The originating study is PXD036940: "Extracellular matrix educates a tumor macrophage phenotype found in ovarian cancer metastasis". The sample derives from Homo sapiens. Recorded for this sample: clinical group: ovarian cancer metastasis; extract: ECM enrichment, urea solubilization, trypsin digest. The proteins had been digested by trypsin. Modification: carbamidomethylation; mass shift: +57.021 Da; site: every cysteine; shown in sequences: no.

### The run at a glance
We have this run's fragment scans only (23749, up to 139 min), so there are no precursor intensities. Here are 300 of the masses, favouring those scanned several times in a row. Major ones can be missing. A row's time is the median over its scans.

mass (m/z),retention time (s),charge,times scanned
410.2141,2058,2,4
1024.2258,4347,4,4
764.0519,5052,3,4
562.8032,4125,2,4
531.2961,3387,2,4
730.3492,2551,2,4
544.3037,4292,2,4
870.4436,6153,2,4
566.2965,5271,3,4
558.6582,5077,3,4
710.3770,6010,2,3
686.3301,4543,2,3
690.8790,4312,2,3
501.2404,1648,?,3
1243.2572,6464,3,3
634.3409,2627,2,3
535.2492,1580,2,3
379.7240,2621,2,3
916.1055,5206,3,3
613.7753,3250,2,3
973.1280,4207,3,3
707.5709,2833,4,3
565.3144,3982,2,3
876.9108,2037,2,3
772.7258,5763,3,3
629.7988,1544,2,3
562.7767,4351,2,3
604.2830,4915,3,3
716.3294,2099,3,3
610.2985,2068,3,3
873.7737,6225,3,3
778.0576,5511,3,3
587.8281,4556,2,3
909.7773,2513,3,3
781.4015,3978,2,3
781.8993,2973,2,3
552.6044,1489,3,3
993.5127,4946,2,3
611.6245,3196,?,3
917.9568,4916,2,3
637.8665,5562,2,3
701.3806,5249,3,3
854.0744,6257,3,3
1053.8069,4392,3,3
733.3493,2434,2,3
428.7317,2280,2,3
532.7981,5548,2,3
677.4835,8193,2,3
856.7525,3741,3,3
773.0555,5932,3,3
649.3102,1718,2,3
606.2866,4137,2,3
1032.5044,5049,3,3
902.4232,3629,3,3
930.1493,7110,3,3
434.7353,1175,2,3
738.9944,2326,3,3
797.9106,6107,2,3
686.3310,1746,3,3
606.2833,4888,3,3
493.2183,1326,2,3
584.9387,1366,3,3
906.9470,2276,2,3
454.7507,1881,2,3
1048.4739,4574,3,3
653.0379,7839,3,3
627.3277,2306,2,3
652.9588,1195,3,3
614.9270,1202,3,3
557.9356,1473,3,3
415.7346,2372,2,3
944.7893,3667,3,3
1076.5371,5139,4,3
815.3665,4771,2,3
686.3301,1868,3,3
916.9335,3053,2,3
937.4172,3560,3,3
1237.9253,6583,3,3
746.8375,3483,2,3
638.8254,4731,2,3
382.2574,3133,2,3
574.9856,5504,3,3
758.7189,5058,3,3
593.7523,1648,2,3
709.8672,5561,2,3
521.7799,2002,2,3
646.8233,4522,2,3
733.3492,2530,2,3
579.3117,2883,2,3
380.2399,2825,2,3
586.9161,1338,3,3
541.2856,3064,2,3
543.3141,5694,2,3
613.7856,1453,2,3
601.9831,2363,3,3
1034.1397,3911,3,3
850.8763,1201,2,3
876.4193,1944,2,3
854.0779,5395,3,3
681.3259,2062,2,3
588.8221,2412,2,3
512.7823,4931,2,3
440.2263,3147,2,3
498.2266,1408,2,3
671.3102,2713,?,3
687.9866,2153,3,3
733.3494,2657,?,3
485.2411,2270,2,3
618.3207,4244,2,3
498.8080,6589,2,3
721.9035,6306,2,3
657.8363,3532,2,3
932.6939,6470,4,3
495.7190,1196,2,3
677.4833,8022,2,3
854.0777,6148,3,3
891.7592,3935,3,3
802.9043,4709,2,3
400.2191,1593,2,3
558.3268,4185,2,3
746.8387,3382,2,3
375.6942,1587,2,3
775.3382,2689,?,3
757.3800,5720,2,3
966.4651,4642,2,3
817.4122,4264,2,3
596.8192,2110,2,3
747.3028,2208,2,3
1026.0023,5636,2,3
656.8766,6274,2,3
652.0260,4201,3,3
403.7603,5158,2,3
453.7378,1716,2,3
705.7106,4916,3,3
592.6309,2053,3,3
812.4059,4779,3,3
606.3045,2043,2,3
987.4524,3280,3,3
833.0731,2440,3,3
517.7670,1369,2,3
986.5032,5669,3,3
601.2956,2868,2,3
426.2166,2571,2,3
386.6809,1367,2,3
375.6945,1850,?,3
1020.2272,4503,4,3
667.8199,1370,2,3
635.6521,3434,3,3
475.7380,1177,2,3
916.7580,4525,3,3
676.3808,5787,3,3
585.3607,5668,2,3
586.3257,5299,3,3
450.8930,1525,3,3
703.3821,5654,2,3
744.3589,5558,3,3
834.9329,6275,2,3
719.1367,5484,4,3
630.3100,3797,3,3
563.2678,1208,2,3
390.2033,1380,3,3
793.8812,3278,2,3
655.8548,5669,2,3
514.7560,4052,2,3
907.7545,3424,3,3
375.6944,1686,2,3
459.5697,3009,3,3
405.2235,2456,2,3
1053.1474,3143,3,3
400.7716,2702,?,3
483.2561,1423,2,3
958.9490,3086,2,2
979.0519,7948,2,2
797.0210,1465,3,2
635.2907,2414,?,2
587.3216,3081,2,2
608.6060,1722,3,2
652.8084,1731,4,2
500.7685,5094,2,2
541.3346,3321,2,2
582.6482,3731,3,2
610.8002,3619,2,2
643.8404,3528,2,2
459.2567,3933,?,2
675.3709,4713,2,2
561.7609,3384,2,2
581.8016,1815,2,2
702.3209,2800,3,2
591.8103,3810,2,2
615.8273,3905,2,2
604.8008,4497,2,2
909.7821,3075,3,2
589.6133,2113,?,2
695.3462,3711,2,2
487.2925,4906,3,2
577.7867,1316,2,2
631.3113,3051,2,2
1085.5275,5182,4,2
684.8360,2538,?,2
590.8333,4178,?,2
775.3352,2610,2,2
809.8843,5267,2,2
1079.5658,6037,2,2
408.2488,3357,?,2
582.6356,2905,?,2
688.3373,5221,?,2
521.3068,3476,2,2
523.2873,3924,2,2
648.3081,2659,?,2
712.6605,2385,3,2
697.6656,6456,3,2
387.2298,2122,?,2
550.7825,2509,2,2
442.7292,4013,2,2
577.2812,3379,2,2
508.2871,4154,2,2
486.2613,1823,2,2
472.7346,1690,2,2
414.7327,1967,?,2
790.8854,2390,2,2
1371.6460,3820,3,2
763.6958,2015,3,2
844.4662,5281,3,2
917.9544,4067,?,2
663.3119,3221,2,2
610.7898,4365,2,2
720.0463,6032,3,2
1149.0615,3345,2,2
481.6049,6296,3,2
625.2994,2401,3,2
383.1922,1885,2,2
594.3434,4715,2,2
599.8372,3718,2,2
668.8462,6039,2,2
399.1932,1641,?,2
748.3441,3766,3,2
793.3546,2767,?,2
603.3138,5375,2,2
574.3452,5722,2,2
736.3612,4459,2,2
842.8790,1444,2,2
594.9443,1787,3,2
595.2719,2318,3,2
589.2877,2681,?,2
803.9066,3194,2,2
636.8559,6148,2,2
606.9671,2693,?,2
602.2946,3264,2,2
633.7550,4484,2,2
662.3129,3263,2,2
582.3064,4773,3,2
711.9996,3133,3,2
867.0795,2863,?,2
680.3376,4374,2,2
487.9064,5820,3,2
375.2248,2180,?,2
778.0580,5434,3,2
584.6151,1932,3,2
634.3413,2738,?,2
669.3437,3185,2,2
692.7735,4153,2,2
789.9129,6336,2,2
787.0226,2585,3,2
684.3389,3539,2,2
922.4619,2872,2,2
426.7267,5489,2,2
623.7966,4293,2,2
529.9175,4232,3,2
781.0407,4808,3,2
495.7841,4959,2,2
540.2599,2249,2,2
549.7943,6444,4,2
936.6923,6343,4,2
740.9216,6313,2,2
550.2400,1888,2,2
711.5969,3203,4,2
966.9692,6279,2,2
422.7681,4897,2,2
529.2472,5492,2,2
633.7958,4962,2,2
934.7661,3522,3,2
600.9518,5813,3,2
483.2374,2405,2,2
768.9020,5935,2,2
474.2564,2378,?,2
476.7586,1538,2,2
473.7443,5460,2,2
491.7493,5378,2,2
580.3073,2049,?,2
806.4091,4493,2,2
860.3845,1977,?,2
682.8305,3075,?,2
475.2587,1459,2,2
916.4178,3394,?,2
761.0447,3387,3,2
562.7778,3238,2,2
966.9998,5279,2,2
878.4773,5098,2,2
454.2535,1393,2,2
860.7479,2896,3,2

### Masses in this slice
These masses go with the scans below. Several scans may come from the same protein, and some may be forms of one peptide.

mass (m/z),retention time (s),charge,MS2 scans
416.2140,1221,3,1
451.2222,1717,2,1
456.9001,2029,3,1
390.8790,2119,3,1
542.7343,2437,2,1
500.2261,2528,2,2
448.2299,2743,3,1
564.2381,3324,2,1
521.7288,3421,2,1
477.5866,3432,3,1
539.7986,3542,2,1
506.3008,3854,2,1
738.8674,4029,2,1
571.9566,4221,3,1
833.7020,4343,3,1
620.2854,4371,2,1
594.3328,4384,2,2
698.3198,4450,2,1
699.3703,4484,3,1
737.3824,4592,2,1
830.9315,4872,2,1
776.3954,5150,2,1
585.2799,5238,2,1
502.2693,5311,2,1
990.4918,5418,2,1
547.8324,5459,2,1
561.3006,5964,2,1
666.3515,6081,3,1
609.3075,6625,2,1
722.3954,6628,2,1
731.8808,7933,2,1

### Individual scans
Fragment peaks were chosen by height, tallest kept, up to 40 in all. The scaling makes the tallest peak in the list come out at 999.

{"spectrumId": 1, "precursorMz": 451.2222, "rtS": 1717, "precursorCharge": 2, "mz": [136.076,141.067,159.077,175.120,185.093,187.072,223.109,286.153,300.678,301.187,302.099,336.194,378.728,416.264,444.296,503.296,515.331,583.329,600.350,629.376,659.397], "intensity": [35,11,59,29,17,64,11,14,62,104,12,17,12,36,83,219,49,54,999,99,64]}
First choice: DADPSLQR, 0.99
Protein: Keratin, type II cytoskeletal 7 (KRT7, P08729) (or a close relative)
Annotated peaks:
m/z 159.077: a2
m/z 175.120: y1
m/z 185.093: internal-PS
m/z 187.072: b2
m/z 286.153: y2-NH3
m/z 300.678: y5^2
m/z 302.099: b3
m/z 416.264: y3
m/z 503.296: y4
m/z 583.329: y5-NH3
m/z 600.350: y5

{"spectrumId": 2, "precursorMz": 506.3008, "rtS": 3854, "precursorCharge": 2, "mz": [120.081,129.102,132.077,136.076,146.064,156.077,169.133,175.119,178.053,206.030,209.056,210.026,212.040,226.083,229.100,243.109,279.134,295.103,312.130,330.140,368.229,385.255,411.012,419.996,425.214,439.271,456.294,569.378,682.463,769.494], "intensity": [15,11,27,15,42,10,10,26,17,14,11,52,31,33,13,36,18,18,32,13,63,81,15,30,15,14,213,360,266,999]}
First choice: NQSLLAPLR, 0.99
Protein: Keratin, type II cytoskeletal 7 (KRT7, P08729) (or a close relative)
Annotated peaks:
m/z 175.119: y1
m/z 226.083: b2-NH3
m/z 243.109: b2
m/z 312.130: b3-H2O
m/z 330.140: b3
m/z 368.229: y3-NH3
m/z 385.255: y3
m/z 425.214: b4-H2O
m/z 439.271: y4-NH3
m/z 456.294: y4
m/z 569.378: y5
m/z 682.463: y6
m/z 769.494: y7

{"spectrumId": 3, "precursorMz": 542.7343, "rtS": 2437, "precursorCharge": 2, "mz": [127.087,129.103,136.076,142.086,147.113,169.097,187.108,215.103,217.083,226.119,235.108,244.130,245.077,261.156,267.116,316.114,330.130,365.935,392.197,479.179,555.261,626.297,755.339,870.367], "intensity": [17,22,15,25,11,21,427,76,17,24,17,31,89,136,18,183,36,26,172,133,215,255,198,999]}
First choice: DVDEAYMNK, 0.99
Protein: Keratin, type II cytoskeletal 8 (KRT8, P05787) (or a close relative)
Annotated peaks:
m/z 129.103: y1-H2O
m/z 136.076: imm Y
m/z 147.113: y1
m/z 187.108: a2
m/z 215.103: b2
m/z 217.083: internal-DE-CO
m/z 235.108: internal-AY
m/z 244.130: y2-NH3
m/z 245.077: internal-DE
m/z 261.156: y2
m/z 316.114: internal-DEA
m/z 330.130: b3
m/z 392.197: y3
m/z 479.179: internal-DEAY
m/z 555.261: y4
m/z 626.297: y5
m/z 755.339: y6
m/z 870.367: y7

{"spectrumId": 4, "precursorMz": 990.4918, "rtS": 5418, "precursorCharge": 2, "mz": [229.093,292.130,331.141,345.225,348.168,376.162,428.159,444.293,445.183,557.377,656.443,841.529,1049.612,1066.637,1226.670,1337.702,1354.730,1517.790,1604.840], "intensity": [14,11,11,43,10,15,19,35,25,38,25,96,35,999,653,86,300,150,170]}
First choice: (+43.01)-QGFSYQCPQGQVIVAVR, 0.85
Protein: Dermatopontin (DPT, Q07507)
Annotated peaks:
m/z 229.093: b2
m/z 292.130: internal-YQ
m/z 345.225: y3
m/z 348.168: a3
m/z 376.162: b3
m/z 444.293: y4
m/z 445.183: b4-H2O
m/z 557.377: y5
m/z 656.443: y6
m/z 841.529: y8
m/z 1049.612: y10-NH3
m/z 1066.637: y10
m/z 1226.670: y11
m/z 1337.702: y12-NH3
m/z 1354.730: y12
m/z 1517.790: y13

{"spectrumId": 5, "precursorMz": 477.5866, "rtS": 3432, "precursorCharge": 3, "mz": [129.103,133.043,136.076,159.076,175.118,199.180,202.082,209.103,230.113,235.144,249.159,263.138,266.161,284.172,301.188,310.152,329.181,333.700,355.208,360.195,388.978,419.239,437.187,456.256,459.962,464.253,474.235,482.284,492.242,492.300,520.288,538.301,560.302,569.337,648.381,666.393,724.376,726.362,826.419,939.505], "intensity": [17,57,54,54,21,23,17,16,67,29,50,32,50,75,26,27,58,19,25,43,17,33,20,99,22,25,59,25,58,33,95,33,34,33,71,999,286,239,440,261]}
First choice: TGAVYLCPLTAHK, 0.99
Protein: Integrin alpha-3 (ITGA3, P26006)
Annotated peaks:
m/z 129.103: y1-H2O
m/z 133.043: imm C(cam)
m/z 136.076: imm Y
m/z 159.076: b2
m/z 209.103: internal-AH
m/z 230.113: b3
m/z 235.144: internal-VY-CO
m/z 263.138: internal-VY
m/z 266.161: y2-H2O
m/z 284.172: y2
m/z 301.188: a4
m/z 310.152: internal-TAH
m/z 329.181: b4
m/z 333.700: y6^2
m/z 355.208: y3
m/z 437.187: internal-YLC
m/z 456.256: y4
m/z 464.253: a5
m/z 474.235: b5-H2O
m/z 492.242: b5
m/z 520.288: internal-PLTAH
m/z 569.337: y5
m/z 648.381: y6-H2O
m/z 666.393: y6
m/z 826.419: y7
m/z 939.505: y8

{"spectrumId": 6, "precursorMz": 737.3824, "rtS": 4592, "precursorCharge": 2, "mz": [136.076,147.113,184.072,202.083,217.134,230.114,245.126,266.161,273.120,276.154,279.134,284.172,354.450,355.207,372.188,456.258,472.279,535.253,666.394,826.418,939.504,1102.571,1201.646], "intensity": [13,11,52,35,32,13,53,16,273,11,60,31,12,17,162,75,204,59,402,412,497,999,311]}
Compared with scan 5, the neutral mass is about 43.01 Da heavier. Shared peaks include scan 5's y2, y3, y4, y6, y7 and y8. Moved by the same mass: scan 5's b2 to 202.083, b3 to 273.120, b4 to 372.188, b5 to 535.253.
First choice: (+43.01)-TGAVYLCPLTAHK, 0.90
Protein: Integrin alpha-3 (ITGA3, P26006)
Annotated peaks:
m/z 136.076: imm Y
m/z 147.113: y1
m/z 184.072: b2-H2O
m/z 202.083: b2
m/z 245.126: a3
m/z 266.161: y2-H2O
m/z 273.120: b3
m/z 284.172: y2
m/z 355.207: y3
m/z 372.188: b4
m/z 456.258: y4
m/z 535.253: b5
m/z 666.394: y6
m/z 826.418: y7
m/z 939.504: y8
m/z 1102.571: y9
m/z 1201.646: y10

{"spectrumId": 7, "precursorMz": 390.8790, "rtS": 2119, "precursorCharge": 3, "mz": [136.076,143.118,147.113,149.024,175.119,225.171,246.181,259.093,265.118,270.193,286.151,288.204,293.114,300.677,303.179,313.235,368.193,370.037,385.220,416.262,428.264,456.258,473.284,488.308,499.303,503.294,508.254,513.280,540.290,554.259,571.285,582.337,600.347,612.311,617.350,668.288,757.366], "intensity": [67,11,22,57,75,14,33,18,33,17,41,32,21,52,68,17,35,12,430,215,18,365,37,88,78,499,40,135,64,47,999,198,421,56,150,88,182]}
Compared with scan 1, this peptide measures about 269.19 Da heavier. Shared peaks include that scan's y1, y3, y4, y5 and y5^2. Shifted by that mass: that scan's b2 to 456.258 (b4 here), b3 to 571.285 (b5 here).
First choice: RLDADPSLQR, 0.99
Protein: Keratin, type II cytoskeletal 7 (KRT7, P08729) (or a close relative)
Annotated peaks:
m/z 175.119: y1
m/z 270.193: b2
m/z 286.151: y2-NH3
m/z 300.677: y5^2
m/z 303.179: y2
m/z 368.193: b3-NH3
m/z 385.220: b3
m/z 416.262: y3
m/z 428.264: a4
m/z 456.258: b4
m/z 503.294: y4
m/z 554.259: b5-NH3
m/z 571.285: b5
m/z 582.337: y5-H2O
m/z 600.347: y5

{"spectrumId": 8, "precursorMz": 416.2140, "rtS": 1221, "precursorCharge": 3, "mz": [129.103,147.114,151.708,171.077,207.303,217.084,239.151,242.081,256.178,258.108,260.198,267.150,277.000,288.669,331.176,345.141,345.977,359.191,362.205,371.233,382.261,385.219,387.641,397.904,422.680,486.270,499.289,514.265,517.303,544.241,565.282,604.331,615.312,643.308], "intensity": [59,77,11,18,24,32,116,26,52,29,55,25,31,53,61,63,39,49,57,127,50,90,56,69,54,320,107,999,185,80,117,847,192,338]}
First choice: VRQ(+0.98)EESEQIK, 0.99
Protein: Keratin, type II cytoskeletal 7 (KRT7, P08729) (or a close relative)
Annotated peaks:
m/z 129.103: y1-H2O
m/z 147.114: y1
m/z 217.084: internal-ES
m/z 239.151: b2-NH3
m/z 256.178: b2
m/z 258.108: internal-EQ
m/z 260.198: y2
m/z 345.141: internal-SEQ
m/z 371.233: y3-NH3
m/z 385.219: b3
m/z 486.270: a4
m/z 499.289: y4-H2O
m/z 514.265: b4
m/z 517.303: y4
m/z 544.241: internal-RQ(+0.98)EE
m/z 565.282: y9-H2O^2
m/z 604.331: y5
m/z 615.312: a5
m/z 643.308: b5

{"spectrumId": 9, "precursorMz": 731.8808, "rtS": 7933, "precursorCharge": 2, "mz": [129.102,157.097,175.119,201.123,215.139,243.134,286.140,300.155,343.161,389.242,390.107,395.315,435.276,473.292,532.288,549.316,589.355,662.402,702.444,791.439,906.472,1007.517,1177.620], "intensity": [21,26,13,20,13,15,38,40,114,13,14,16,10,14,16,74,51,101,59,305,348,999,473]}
First choice: (+43.01)-LEGLTDEINFLR, 0.85
Protein: Keratin, type II cytoskeletal 8 (KRT8, P05787) (or a close relative)
Annotated peaks:
m/z 129.102: a1
m/z 157.097: b1
m/z 175.119: y1
m/z 215.139: internal-LT
m/z 243.134: internal-EI
m/z 286.140: b2
m/z 300.155: internal-EGL
m/z 343.161: b3
m/z 435.276: y3
m/z 532.288: y4-NH3
m/z 549.316: y4
m/z 662.402: y5
m/z 791.439: y6
m/z 906.472: y7
m/z 1007.517: y8
m/z 1177.620: y10

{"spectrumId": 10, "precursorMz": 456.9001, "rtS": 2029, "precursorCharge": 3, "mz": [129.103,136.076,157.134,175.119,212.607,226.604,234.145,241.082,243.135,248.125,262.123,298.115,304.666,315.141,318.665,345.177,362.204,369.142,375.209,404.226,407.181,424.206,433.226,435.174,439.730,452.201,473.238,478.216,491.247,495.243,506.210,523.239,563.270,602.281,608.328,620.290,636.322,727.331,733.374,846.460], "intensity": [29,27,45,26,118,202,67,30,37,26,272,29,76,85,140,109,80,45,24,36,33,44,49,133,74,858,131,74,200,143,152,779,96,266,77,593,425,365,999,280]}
First choice: (+43.01)-RDHALLEEQSK, 0.90
Protein: Alpha-actinin-4 (ACTN4, O43707)
Annotated peaks:
m/z 129.103: y1-H2O
m/z 226.604: b3^2
m/z 234.145: y2
m/z 243.135: internal-LE
m/z 262.123: b4^2
m/z 298.115: b2-NH3
m/z 315.141: b2
m/z 318.665: b5^2
m/z 345.177: y3-NH3
m/z 362.204: y3
m/z 375.209: b6^2
m/z 424.206: a3
m/z 435.174: b3-NH3
m/z 439.730: b7^2
m/z 452.201: b3
m/z 473.238: y4-H2O
m/z 491.247: y4
m/z 495.243: b8-H2O^2
m/z 506.210: b4-NH3
m/z 523.239: b4
m/z 602.281: y5-H2O
m/z 608.328: a5
m/z 620.290: y5
m/z 636.322: b5
m/z 733.374: y6
m/z 846.460: y7

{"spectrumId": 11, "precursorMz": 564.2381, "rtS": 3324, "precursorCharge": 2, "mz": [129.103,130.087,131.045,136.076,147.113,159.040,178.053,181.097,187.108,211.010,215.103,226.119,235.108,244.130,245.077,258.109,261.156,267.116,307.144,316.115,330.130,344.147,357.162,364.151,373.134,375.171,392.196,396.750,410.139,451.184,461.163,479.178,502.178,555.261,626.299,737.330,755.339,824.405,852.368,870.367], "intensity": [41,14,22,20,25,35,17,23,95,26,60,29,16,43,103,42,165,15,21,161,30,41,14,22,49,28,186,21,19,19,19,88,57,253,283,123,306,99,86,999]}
Relative to scan 3, the neutral mass is about 43.01 Da heavier. Shared peaks include scan 3's y1, y2, y3, y4, y5, y6 and y7. Moved by the same mass: scan 3's b2 to 258.109, b3 to 373.134.
First choice: (+43.01)-DVDEAYMNK, 0.90
Protein: Keratin, type II cytoskeletal 8 (KRT8, P05787) (or a close relative)
Annotated peaks:
m/z 129.103: y1-H2O
m/z 130.087: y1-NH3
m/z 131.045: a1
m/z 136.076: imm Y
m/z 147.113: y1
m/z 159.040: b1
m/z 187.108: internal-VD-CO
m/z 215.103: internal-VD
m/z 235.108: internal-AY
m/z 244.130: y2-NH3
m/z 245.077: internal-DE
m/z 258.109: b2
m/z 261.156: y2
m/z 316.115: internal-DEA
m/z 344.147: internal-VDE
m/z 364.151: internal-EAY
m/z 373.134: b3
m/z 375.171: y3-NH3
m/z 392.196: y3
m/z 479.178: internal-DEAY
m/z 502.178: b4
m/z 555.261: y4
m/z 626.299: y5
m/z 737.330: y6-H2O
m/z 755.339: y6
m/z 870.367: y7

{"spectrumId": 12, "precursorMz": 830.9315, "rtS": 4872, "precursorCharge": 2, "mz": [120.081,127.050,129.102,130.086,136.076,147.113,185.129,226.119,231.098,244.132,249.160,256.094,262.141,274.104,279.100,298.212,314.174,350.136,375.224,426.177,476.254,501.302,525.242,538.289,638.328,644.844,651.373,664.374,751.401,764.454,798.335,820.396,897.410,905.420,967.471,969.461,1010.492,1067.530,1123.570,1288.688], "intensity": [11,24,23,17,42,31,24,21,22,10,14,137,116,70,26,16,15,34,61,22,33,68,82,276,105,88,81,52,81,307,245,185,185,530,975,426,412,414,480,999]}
First choice: (+43.01)-TEVSSNHVLIYLDK, 0.90
Protein: Alpha-2-macroglobulin (A2M, P01023)
Annotated peaks:
m/z 129.102: y1-H2O
m/z 130.086: y1-NH3
m/z 136.076: imm Y
m/z 147.113: y1
m/z 244.132: y2-H2O
m/z 256.094: b2-H2O
m/z 262.141: y2
m/z 274.104: b2
m/z 375.224: y3
m/z 538.289: y4
m/z 644.844: y11^2
m/z 651.373: y5
m/z 764.454: y6
m/z 798.335: b7
m/z 897.410: b8
m/z 1010.492: b9
m/z 1123.570: b10
m/z 1288.688: y11

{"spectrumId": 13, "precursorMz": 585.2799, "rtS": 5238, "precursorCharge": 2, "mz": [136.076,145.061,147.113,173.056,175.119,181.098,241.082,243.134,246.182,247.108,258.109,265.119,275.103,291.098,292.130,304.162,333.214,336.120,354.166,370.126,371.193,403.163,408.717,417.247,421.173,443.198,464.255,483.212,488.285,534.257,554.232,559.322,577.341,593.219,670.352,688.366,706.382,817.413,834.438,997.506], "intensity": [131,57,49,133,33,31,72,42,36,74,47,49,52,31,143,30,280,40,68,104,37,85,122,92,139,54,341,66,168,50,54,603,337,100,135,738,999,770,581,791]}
First choice: (+43.01)-EYQELMSVK, 0.90
Protein: Keratin, type II cytoskeletal 7 (KRT7, P08729) (or a close relative)
Annotated peaks:
m/z 136.076: imm Y
m/z 145.061: a1
m/z 147.113: y1
m/z 173.056: b1
m/z 243.134: internal-EL
m/z 246.182: y2
m/z 258.109: internal-QE
m/z 292.130: internal-YQ
m/z 333.214: y3
m/z 336.120: b2
m/z 371.193: internal-QEL
m/z 403.163: internal-YQE-H2O
m/z 408.717: y7-H2O^2
m/z 421.173: internal-YQE
m/z 464.255: y4
m/z 534.257: internal-YQEL
m/z 577.341: y5
m/z 593.219: b4
m/z 688.366: y6-H2O
m/z 706.382: y6
m/z 817.413: y7-NH3
m/z 834.438: y7
m/z 997.506: y8

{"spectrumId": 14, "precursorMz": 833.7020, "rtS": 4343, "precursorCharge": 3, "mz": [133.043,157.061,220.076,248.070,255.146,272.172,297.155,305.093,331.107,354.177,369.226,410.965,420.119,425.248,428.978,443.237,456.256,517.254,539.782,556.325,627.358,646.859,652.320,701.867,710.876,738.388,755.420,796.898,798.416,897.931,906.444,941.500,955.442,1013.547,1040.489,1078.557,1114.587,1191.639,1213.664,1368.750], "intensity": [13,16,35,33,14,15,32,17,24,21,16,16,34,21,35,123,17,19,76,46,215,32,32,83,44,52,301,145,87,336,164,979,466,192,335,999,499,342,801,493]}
First choice: CSGDGLDSDGN(+0.98)QTLHWQAIGNPR, 0.95
Protein: Somatomedin-B and thrombospondin type-1 domain-containing protein (SBSPON, Q8IVN8)
Annotated peaks:
m/z 133.043: a1
m/z 220.076: a2
m/z 248.070: b2
m/z 255.146: y2-NH3
m/z 272.172: y2
m/z 305.093: b3
m/z 420.119: b4
m/z 443.237: y4
m/z 539.782: y9^2
m/z 556.325: y5
m/z 627.358: y6
m/z 701.867: y12-H2O^2
m/z 710.876: y12^2
m/z 738.388: y7-NH3
m/z 755.420: y7
m/z 796.898: y14^2
m/z 897.931: y16^2
m/z 941.500: y8
m/z 955.442: y17^2
m/z 1040.489: y19^2
m/z 1078.557: y9
m/z 1191.639: y10

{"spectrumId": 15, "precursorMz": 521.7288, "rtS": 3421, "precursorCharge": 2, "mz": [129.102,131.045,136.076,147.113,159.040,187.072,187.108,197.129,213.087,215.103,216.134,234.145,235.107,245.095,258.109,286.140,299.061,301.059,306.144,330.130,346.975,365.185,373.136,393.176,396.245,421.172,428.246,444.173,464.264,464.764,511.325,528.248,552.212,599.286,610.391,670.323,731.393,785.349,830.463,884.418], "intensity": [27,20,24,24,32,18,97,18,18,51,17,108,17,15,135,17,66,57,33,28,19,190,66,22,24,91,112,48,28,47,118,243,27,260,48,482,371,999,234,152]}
First choice: (+43.01)-DVDAAYMSK, 0.85
Protein: Keratin, type II cytoskeletal 7 (KRT7, P08729) (or a close relative)
Annotated peaks:
m/z 129.102: y1-H2O
m/z 131.045: a1
m/z 136.076: imm Y
m/z 147.113: y1
m/z 159.040: b1
m/z 187.072: internal-DA
m/z 187.108: internal-VD-CO
m/z 215.103: internal-VD
m/z 216.134: y2-H2O
m/z 234.145: y2
m/z 235.107: internal-AY
m/z 258.109: b2
m/z 286.140: internal-VDA
m/z 306.144: internal-AAY
m/z 365.185: y3
m/z 373.136: b3
m/z 393.176: y7^2
m/z 421.172: internal-DAAY
m/z 444.173: b4
m/z 528.248: y4
m/z 599.286: y5
m/z 670.323: y6
m/z 785.349: y7
m/z 884.418: y8

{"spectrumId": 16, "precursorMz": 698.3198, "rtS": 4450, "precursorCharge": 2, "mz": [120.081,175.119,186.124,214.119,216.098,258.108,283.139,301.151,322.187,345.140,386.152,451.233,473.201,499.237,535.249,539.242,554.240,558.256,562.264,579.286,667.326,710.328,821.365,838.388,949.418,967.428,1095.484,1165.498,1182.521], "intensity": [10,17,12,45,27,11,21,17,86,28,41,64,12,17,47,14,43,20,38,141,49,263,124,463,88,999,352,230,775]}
First choice: (+43.01)-GISQEQMQEFR, 0.85
Protein: Alpha-actinin-4 (ACTN4, O43707)
Annotated peaks:
m/z 120.081: imm F
m/z 175.119: y1
m/z 186.124: a2
m/z 214.119: b2
m/z 216.098: internal-SQ
m/z 258.108: internal-QE
m/z 283.139: b3-H2O
m/z 301.151: b3
m/z 322.187: y2
m/z 345.140: internal-SQE
m/z 451.233: y3
m/z 473.201: internal-SQEQ
m/z 539.242: y8-H2O^2
m/z 558.256: b5
m/z 562.264: y4-NH3
m/z 579.286: y4
m/z 710.328: y5
m/z 821.365: y6-NH3
m/z 838.388: y6
m/z 949.418: y7-H2O
m/z 967.428: y7
m/z 1095.484: y8
m/z 1165.498: y9-NH3
m/z 1182.521: y9

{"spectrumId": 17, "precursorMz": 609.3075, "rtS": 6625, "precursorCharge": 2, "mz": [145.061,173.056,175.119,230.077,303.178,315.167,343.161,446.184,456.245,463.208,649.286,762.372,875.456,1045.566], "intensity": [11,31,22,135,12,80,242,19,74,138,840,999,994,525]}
First choice: (+43.01)-EGLLLWCQR, 0.90
Protein: Alpha-actinin-4 (ACTN4, O43707) (or a close relative)
Annotated peaks:
m/z 145.061: a1
m/z 173.056: b1
m/z 175.119: y1
m/z 230.077: b2
m/z 303.178: y2
m/z 315.167: a3
m/z 343.161: b3
m/z 446.184: y3-NH3
m/z 456.245: b4
m/z 463.208: y3
m/z 649.286: y4
m/z 762.372: y5
m/z 875.456: y6
m/z 1045.566: y8

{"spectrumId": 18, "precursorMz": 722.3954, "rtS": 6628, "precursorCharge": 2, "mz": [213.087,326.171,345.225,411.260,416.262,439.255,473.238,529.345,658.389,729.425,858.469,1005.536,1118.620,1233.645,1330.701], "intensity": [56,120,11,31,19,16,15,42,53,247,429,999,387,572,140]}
First choice: LPDIFEAQ(+0.98)IAGLR, 0.99
Protein: Keratin, type II cytoskeletal 7 (KRT7, P08729) (or a close relative)
Annotated peaks:
m/z 213.087: internal-PD
m/z 326.171: b3
m/z 345.225: y3
m/z 411.260: a4
m/z 416.262: y4
m/z 439.255: b4
m/z 473.238: internal-PDIF
m/z 529.345: y5
m/z 658.389: y6
m/z 729.425: y7
m/z 858.469: y8
m/z 1005.536: y9
m/z 1118.620: y10
m/z 1233.645: y11
m/z 1330.701: y12

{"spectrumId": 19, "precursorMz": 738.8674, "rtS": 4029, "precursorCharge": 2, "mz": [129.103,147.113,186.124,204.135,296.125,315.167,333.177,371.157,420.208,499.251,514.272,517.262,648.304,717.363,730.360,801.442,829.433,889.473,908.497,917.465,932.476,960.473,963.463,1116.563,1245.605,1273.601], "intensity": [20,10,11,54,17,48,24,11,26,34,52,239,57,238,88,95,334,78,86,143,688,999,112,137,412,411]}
First choice: (+43.01)-LSNRPAFMPSEGK, 0.80; alternatively (+43.01)-ISNRPAFMPSEGK, 0.10
Mass alone cannot separate the I and L versions.
Protein: Alpha-actinin-4 (ACTN4, O43707) (or a close relative)
Annotated peaks for the leading candidate:
m/z 129.103: a1
m/z 147.113: y1
m/z 186.124: y2-H2O
m/z 204.135: y2
m/z 315.167: y3-H2O
m/z 333.177: y3
m/z 371.157: internal-PSEG
m/z 420.208: y4
m/z 499.251: y5-H2O
m/z 514.272: b4
m/z 517.262: y5
m/z 648.304: y6
m/z 730.360: prec-NH3^2
m/z 801.442: a7
m/z 829.433: b7
m/z 932.476: a8
m/z 960.473: b8
m/z 963.463: y9
m/z 1245.605: a11
m/z 1273.601: b11

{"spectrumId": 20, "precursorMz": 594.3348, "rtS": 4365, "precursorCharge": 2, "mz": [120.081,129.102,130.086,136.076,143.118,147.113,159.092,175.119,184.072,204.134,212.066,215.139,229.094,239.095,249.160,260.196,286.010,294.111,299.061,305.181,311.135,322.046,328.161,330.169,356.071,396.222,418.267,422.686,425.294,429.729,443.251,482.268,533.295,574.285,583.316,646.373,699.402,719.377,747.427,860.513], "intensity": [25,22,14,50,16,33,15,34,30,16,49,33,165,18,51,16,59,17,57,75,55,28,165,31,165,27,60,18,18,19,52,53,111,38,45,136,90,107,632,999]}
First choice: NNVITLN(+0.98)ITGK, 0.99
Protein: Beta-galactosidase (GLB1, P16278)
Annotated peaks:
m/z 129.102: y1-H2O
m/z 130.086: y1-NH3
m/z 147.113: y1
m/z 204.134: y2
m/z 212.066: b2-NH3
m/z 215.139: internal-IT
m/z 229.094: b2
m/z 305.181: y3
m/z 311.135: b3-NH3
m/z 328.161: b3
m/z 330.169: internal-TLN(+0.98)
m/z 418.267: y4
m/z 443.251: internal-ITLN(+0.98)
m/z 533.295: y5
m/z 646.373: y6
m/z 747.427: y7
m/z 860.513: y8

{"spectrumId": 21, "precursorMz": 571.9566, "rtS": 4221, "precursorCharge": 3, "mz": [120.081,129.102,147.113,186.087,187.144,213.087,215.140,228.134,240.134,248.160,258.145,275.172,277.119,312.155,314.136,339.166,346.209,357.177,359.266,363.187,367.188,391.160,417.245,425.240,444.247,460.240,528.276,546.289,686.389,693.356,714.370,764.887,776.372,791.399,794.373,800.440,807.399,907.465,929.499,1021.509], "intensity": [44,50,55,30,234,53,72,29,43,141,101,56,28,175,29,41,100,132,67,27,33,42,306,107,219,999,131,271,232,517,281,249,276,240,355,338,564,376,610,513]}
First choice: (+43.01)-AATSRYTLNFEAAQK, 0.85
Protein: Versican core protein (VCAN, P13611)
Annotated peaks:
m/z 120.081: imm F
m/z 129.102: y1-H2O
m/z 147.113: y1
m/z 186.087: b2
m/z 187.144: internal-TL-CO
m/z 215.140: internal-TL
m/z 228.134: internal-LN
m/z 258.145: y2-NH3
m/z 275.172: y2
m/z 277.119: internal-FE
m/z 346.209: y3
m/z 391.160: internal-NFE
m/z 417.245: y4
m/z 528.276: y5-H2O
m/z 546.289: y5
m/z 693.356: y6
m/z 714.370: y12^2
m/z 764.887: y13^2
m/z 776.372: b7-H2O
m/z 791.399: y14-H2O^2
m/z 794.373: b7
m/z 807.399: y7
m/z 907.465: b8
m/z 1021.509: b9

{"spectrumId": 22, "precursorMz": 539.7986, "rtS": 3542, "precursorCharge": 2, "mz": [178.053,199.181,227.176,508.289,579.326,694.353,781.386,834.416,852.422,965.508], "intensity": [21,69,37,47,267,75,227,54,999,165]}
First choice: LLASDAGLYR, 0.99
Protein: Versican core protein (VCAN, P13611)
Annotated peaks:
m/z 199.181: a2
m/z 227.176: b2
m/z 508.289: y4
m/z 579.326: y5
m/z 694.353: y6
m/z 781.386: y7
m/z 834.416: y8-H2O
m/z 852.422: y8
m/z 965.508: y9

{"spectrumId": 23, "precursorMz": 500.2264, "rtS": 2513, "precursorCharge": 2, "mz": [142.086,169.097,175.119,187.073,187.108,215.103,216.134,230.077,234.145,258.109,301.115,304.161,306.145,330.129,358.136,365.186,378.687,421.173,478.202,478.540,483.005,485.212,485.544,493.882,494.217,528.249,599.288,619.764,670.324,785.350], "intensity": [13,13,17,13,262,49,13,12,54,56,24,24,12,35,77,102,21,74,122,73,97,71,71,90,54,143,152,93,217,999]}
Against scan 15, the neutral mass is about 43.00 Da lighter. Shared peaks include that scan's y2, y3, y4, y5, y6 and y7. Moved by the same mass: scan 15's b2 to 215.103, b3 to 330.129.
First choice: DVDAAYMSK, 0.99
Protein: Keratin, type II cytoskeletal 7 (KRT7, P08729) (or a close relative)
Annotated peaks:
m/z 187.073: internal-DA
m/z 187.108: a2
m/z 215.103: b2
m/z 216.134: y2-H2O
m/z 234.145: y2
m/z 258.109: internal-DAA
m/z 306.145: internal-AAY
m/z 330.129: b3
m/z 365.186: y3
m/z 421.173: internal-DAAY
m/z 528.249: y4
m/z 599.288: y5
m/z 670.324: y6
m/z 785.350: y7

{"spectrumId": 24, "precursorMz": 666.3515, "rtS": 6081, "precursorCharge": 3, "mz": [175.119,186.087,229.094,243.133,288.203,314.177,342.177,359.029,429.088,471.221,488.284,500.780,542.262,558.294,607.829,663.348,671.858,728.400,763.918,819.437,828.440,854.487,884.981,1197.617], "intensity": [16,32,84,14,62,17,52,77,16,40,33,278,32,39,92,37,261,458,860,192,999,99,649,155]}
First choice: (+43.01)-GQLEALQVDGGRLEAELR, 0.85
Protein: Keratin, type II cytoskeletal 7 (KRT7, P08729) (or a close relative)
Annotated peaks:
m/z 175.119: y1
m/z 229.094: b2
m/z 243.133: internal-LE
m/z 288.203: y2
m/z 342.177: b3
m/z 471.221: b4
m/z 488.284: y4
m/z 500.780: y9^2
m/z 542.262: b5
m/z 558.294: y10^2
m/z 607.829: y11^2
m/z 663.348: y12-NH3^2
m/z 671.858: y12^2
m/z 728.400: y13^2
m/z 763.918: y14^2
m/z 819.437: y15-H2O^2
m/z 828.440: y15^2
m/z 884.981: y16^2
m/z 1197.617: y11-NH3

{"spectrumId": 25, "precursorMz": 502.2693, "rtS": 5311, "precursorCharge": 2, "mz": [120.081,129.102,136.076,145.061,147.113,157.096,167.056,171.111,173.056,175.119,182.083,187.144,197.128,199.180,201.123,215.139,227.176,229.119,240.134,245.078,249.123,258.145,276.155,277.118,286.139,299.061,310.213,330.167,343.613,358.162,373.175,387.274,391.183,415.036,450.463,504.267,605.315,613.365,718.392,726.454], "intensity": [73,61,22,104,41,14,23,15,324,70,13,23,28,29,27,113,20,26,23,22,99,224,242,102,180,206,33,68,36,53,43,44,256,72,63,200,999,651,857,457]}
First choice: (+43.01)-ELLTLDEK, 0.90
Protein: Small ribosomal subunit protein uS4 (RPS9, P46781)
Annotated peaks:
m/z 129.102: y1-H2O
m/z 145.061: a1
m/z 147.113: y1
m/z 173.056: b1
m/z 187.144: internal-LT-CO
m/z 197.128: internal-LT-H2O
m/z 199.180: internal-LL-CO
m/z 201.123: internal-LD-CO
m/z 215.139: internal-LT
m/z 227.176: internal-LL
m/z 229.119: internal-LD
m/z 245.078: internal-DE
m/z 258.145: a2
m/z 276.155: y2
m/z 286.139: b2
m/z 330.167: internal-TLD
m/z 358.162: internal-LDE
m/z 373.175: y3-H2O
m/z 391.183: y3
m/z 504.267: y4
m/z 605.315: y5
m/z 718.392: y6

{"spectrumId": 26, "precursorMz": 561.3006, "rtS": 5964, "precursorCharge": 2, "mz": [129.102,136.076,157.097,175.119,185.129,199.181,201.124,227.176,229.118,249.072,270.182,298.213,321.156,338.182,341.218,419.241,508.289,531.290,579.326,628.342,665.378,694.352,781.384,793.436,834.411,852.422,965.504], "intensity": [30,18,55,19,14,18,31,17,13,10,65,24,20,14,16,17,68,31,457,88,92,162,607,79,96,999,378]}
Relative to scan 22, this peptide measures about 43.00 Da heavier. Shared peaks include scan 22's y4, y5, y6, y7, y8 and y9. Moved by the same mass: that scan's b2 to 270.182.
First choice: (+43.01)-LLASDAGLYR, 0.85
Protein: Versican core protein (VCAN, P13611)
Annotated peaks:
m/z 129.102: a1
m/z 136.076: imm Y
m/z 157.097: b1
m/z 175.119: y1
m/z 185.129: internal-LA
m/z 270.182: b2
m/z 321.156: y2-NH3
m/z 338.182: y2
m/z 341.218: b3
m/z 508.289: y4
m/z 579.326: y5
m/z 694.352: y6
m/z 781.384: y7
m/z 834.411: y8-H2O
m/z 852.422: y8
m/z 965.504: y9

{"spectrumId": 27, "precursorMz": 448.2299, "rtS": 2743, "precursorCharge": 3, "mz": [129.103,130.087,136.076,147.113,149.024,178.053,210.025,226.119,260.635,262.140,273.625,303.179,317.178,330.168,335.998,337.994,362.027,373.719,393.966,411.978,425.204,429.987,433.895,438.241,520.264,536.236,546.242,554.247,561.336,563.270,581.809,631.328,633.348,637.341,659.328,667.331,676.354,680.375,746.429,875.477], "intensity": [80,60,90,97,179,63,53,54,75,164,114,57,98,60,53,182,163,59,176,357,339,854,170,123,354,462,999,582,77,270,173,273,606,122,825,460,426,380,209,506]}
First choice: not identified

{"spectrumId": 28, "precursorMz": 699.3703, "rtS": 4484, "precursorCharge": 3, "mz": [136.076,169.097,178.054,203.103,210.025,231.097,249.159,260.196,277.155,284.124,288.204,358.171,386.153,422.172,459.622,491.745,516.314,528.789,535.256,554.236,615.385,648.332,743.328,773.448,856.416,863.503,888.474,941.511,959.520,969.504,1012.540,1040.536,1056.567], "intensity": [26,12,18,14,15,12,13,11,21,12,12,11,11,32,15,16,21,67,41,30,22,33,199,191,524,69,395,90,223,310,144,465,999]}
First choice: AREQEELLAPADGTVELVR, 0.99
Protein: Thymidine phosphorylase (TYMP, P19971)
Annotated peaks:
m/z 169.097: internal-AP
m/z 284.124: internal-PAD
m/z 516.314: y4
m/z 528.789: y10^2
m/z 615.385: y5
m/z 743.328: b6
m/z 773.448: y7
m/z 856.416: b7
m/z 888.474: y8
m/z 941.511: y9-H2O
m/z 959.520: y9
m/z 969.504: b8
m/z 1012.540: a9
m/z 1040.536: b9
m/z 1056.567: y10

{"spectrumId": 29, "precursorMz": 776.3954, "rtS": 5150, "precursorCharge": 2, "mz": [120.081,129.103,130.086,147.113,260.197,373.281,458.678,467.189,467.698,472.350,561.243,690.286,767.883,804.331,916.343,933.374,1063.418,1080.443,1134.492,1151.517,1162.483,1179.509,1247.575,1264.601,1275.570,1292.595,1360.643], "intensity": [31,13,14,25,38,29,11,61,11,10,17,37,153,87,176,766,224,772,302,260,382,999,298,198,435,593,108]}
First choice: (+43.01)-RTEMENEFVLIK, 0.25
Protein: Keratin, type II cytoskeletal 8 (KRT8, P05787) (or a close relative), if the peptide is right
Annotated peaks:
m/z 120.081: imm F
m/z 129.103: y1-H2O
m/z 130.086: y1-NH3
m/z 147.113: y1
m/z 260.197: y2
m/z 373.281: y3
m/z 458.678: b7-NH3^2
m/z 467.189: b7^2
m/z 472.350: y4
m/z 561.243: b4
m/z 690.286: b5
m/z 767.883: prec-NH3^2
m/z 804.331: b6
m/z 916.343: b7-NH3
m/z 933.374: b7
m/z 1063.418: b8-NH3
m/z 1080.443: b8
m/z 1151.517: a9
m/z 1162.483: b9-NH3
m/z 1179.509: b9
m/z 1264.601: a10
m/z 1275.570: b10-NH3
m/z 1292.595: b10

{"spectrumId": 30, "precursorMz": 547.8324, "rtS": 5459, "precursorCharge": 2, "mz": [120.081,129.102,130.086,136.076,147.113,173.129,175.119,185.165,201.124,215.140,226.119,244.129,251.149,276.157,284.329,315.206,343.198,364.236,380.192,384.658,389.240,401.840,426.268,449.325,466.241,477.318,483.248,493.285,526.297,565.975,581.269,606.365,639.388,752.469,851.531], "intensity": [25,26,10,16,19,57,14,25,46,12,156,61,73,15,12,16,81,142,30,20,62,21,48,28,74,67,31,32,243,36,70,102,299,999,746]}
First choice: (+43.01)-SLVLLHLEK, 0.85
Protein: Podocan (PODN, Q7Z5L7)
Annotated peaks:
m/z 129.102: y1-H2O
m/z 130.086: y1-NH3
m/z 147.113: y1
m/z 226.119: b2-H2O
m/z 244.129: b2
m/z 251.149: internal-LH
m/z 276.157: y2
m/z 315.206: a3
m/z 343.198: b3
m/z 364.236: internal-LLH
m/z 380.192: internal-HLE
m/z 389.240: y3
m/z 426.268: y7^2
m/z 477.318: internal-LLHL
m/z 526.297: y4
m/z 639.388: y5
m/z 752.469: y6
m/z 851.531: y7

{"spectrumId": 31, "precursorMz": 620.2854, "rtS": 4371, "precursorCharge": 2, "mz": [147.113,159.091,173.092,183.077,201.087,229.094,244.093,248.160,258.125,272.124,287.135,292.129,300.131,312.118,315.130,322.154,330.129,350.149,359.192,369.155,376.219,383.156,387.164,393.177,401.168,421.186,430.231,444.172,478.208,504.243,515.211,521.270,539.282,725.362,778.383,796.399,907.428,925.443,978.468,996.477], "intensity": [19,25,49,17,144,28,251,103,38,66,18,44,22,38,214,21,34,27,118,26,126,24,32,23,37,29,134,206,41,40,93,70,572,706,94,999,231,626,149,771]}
First choice: (+43.01)-AEAEAWYQTK, 0.85
Protein: Keratin, type II cytoskeletal 7 (KRT7, P08729) (or a close relative)
Annotated peaks:
m/z 147.113: y1
m/z 159.091: imm W
m/z 173.092: internal-EA-CO
m/z 183.077: internal-EA-H2O
m/z 201.087: internal-EA
m/z 244.093: b2
m/z 248.160: y2
m/z 258.125: internal-AW
m/z 272.124: internal-AEA
m/z 287.135: a3
m/z 292.129: internal-YQ
m/z 312.118: internal-EAE-H2O
m/z 315.130: b3
m/z 322.154: internal-WY-CO
m/z 330.129: internal-EAE
m/z 350.149: internal-WY
m/z 359.192: y3-NH3
m/z 369.155: internal-EAW-H2O
m/z 376.219: y3
m/z 387.164: internal-EAW
m/z 393.177: internal-YQT
m/z 401.168: internal-EAEA
m/z 421.186: internal-AWY
m/z 444.172: b4
m/z 478.208: internal-WYQ
m/z 515.211: b5
m/z 521.270: y4-H2O
m/z 539.282: y4
m/z 725.362: y5
m/z 778.383: y6-H2O
m/z 796.399: y6
m/z 907.428: y7-H2O
m/z 925.443: y7
m/z 978.468: y8-H2O
m/z 996.477: y8

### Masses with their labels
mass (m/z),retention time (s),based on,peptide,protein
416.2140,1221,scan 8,VRQ(+0.98)EESEQIK,KRT7 (or a close relative)
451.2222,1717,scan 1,DADPSLQR,KRT7 (or a close relative)
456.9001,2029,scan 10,(+43.01)-RDHALLEEQSK,ACTN4
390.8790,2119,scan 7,RLDADPSLQR,KRT7 (or a close relative)
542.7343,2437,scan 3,DVDEAYMNK,KRT8 (or a close relative)
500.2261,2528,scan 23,DVDAAYMSK,KRT7 (or a close relative)
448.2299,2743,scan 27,unlabelled,-
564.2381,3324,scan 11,(+43.01)-DVDEAYMNK,KRT8 (or a close relative)
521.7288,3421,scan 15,(+43.01)-DVDAAYMSK,KRT7 (or a close relative)
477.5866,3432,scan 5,TGAVYLCPLTAHK,ITGA3
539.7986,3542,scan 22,LLASDAGLYR,VCAN
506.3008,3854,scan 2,NQSLLAPLR,KRT7 (or a close relative)
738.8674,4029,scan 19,(+43.01)-LSNRPAFMPSEGK (I or L uncertain),ACTN4 (or a close relative)
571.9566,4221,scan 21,(+43.01)-AATSRYTLNFEAAQK,VCAN
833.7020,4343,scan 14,CSGDGLDSDGN(+0.98)QTLHWQAIGNPR,SBSPON
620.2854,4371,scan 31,(+43.01)-AEAEAWYQTK,KRT7 (or a close relative)
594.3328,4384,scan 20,NNVITLN(+0.98)ITGK,GLB1
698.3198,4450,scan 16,(+43.01)-GISQEQMQEFR,ACTN4
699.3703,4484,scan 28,AREQEELLAPADGTVELVR,TYMP
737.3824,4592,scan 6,(+43.01)-TGAVYLCPLTAHK,ITGA3
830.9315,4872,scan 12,(+43.01)-TEVSSNHVLIYLDK,A2M
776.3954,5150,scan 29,(+43.01)-RTEMENEFVLIK (only a guess),"KRT8 (or a close relative), if the peptide is right"
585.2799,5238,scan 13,(+43.01)-EYQELMSVK,KRT7 (or a close relative)
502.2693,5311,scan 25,(+43.01)-ELLTLDEK,RPS9
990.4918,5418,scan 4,(+43.01)-QGFSYQCPQGQVIVAVR,DPT
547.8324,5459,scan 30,(+43.01)-SLVLLHLEK,PODN
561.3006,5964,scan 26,(+43.01)-LLASDAGLYR,VCAN
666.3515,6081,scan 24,(+43.01)-GQLEALQVDGGRLEAELR,KRT7 (or a close relative)
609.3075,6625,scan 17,(+43.01)-EGLLLWCQR,ACTN4 (or a close relative)
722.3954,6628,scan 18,LPDIFEAQ(+0.98)IAGLR,KRT7 (or a close relative)
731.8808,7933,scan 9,(+43.01)-LEGLTDEINFLR,KRT8 (or a close relative)

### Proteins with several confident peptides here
- Scans 1, 2, 7, 8, 13, 15, 18, 23, 24 and 31: 9 peptides of Keratin, type II cytoskeletal 7 (KRT7, P08729). These scans cover residues 69-96, 137-167, 200-208, 277-286 and 374-382 of its 469 residues. 2 of the peptides could also come from a close relative.
- Scans 3, 9 and 11: 2 peptides of Keratin, type II cytoskeletal 8 (KRT8, P05787). These scans cover residues 199-207 and 214-225 of its 483 residues. Scan 29 may belong here too.
- Scans 10, 16, 17 and 19: 4 peptides of Alpha-actinin-4 (ACTN4, O43707). These scans cover residues 167-175, 366-378, 633-643 and 761-771 of its 911 residues. 2 of the peptides could also come from a close relative.
- Scans 21, 22 and 26: 2 peptides of Versican core protein (VCAN, P13611). These scans cover residues 120-129 and 156-170 of its 3396 residues.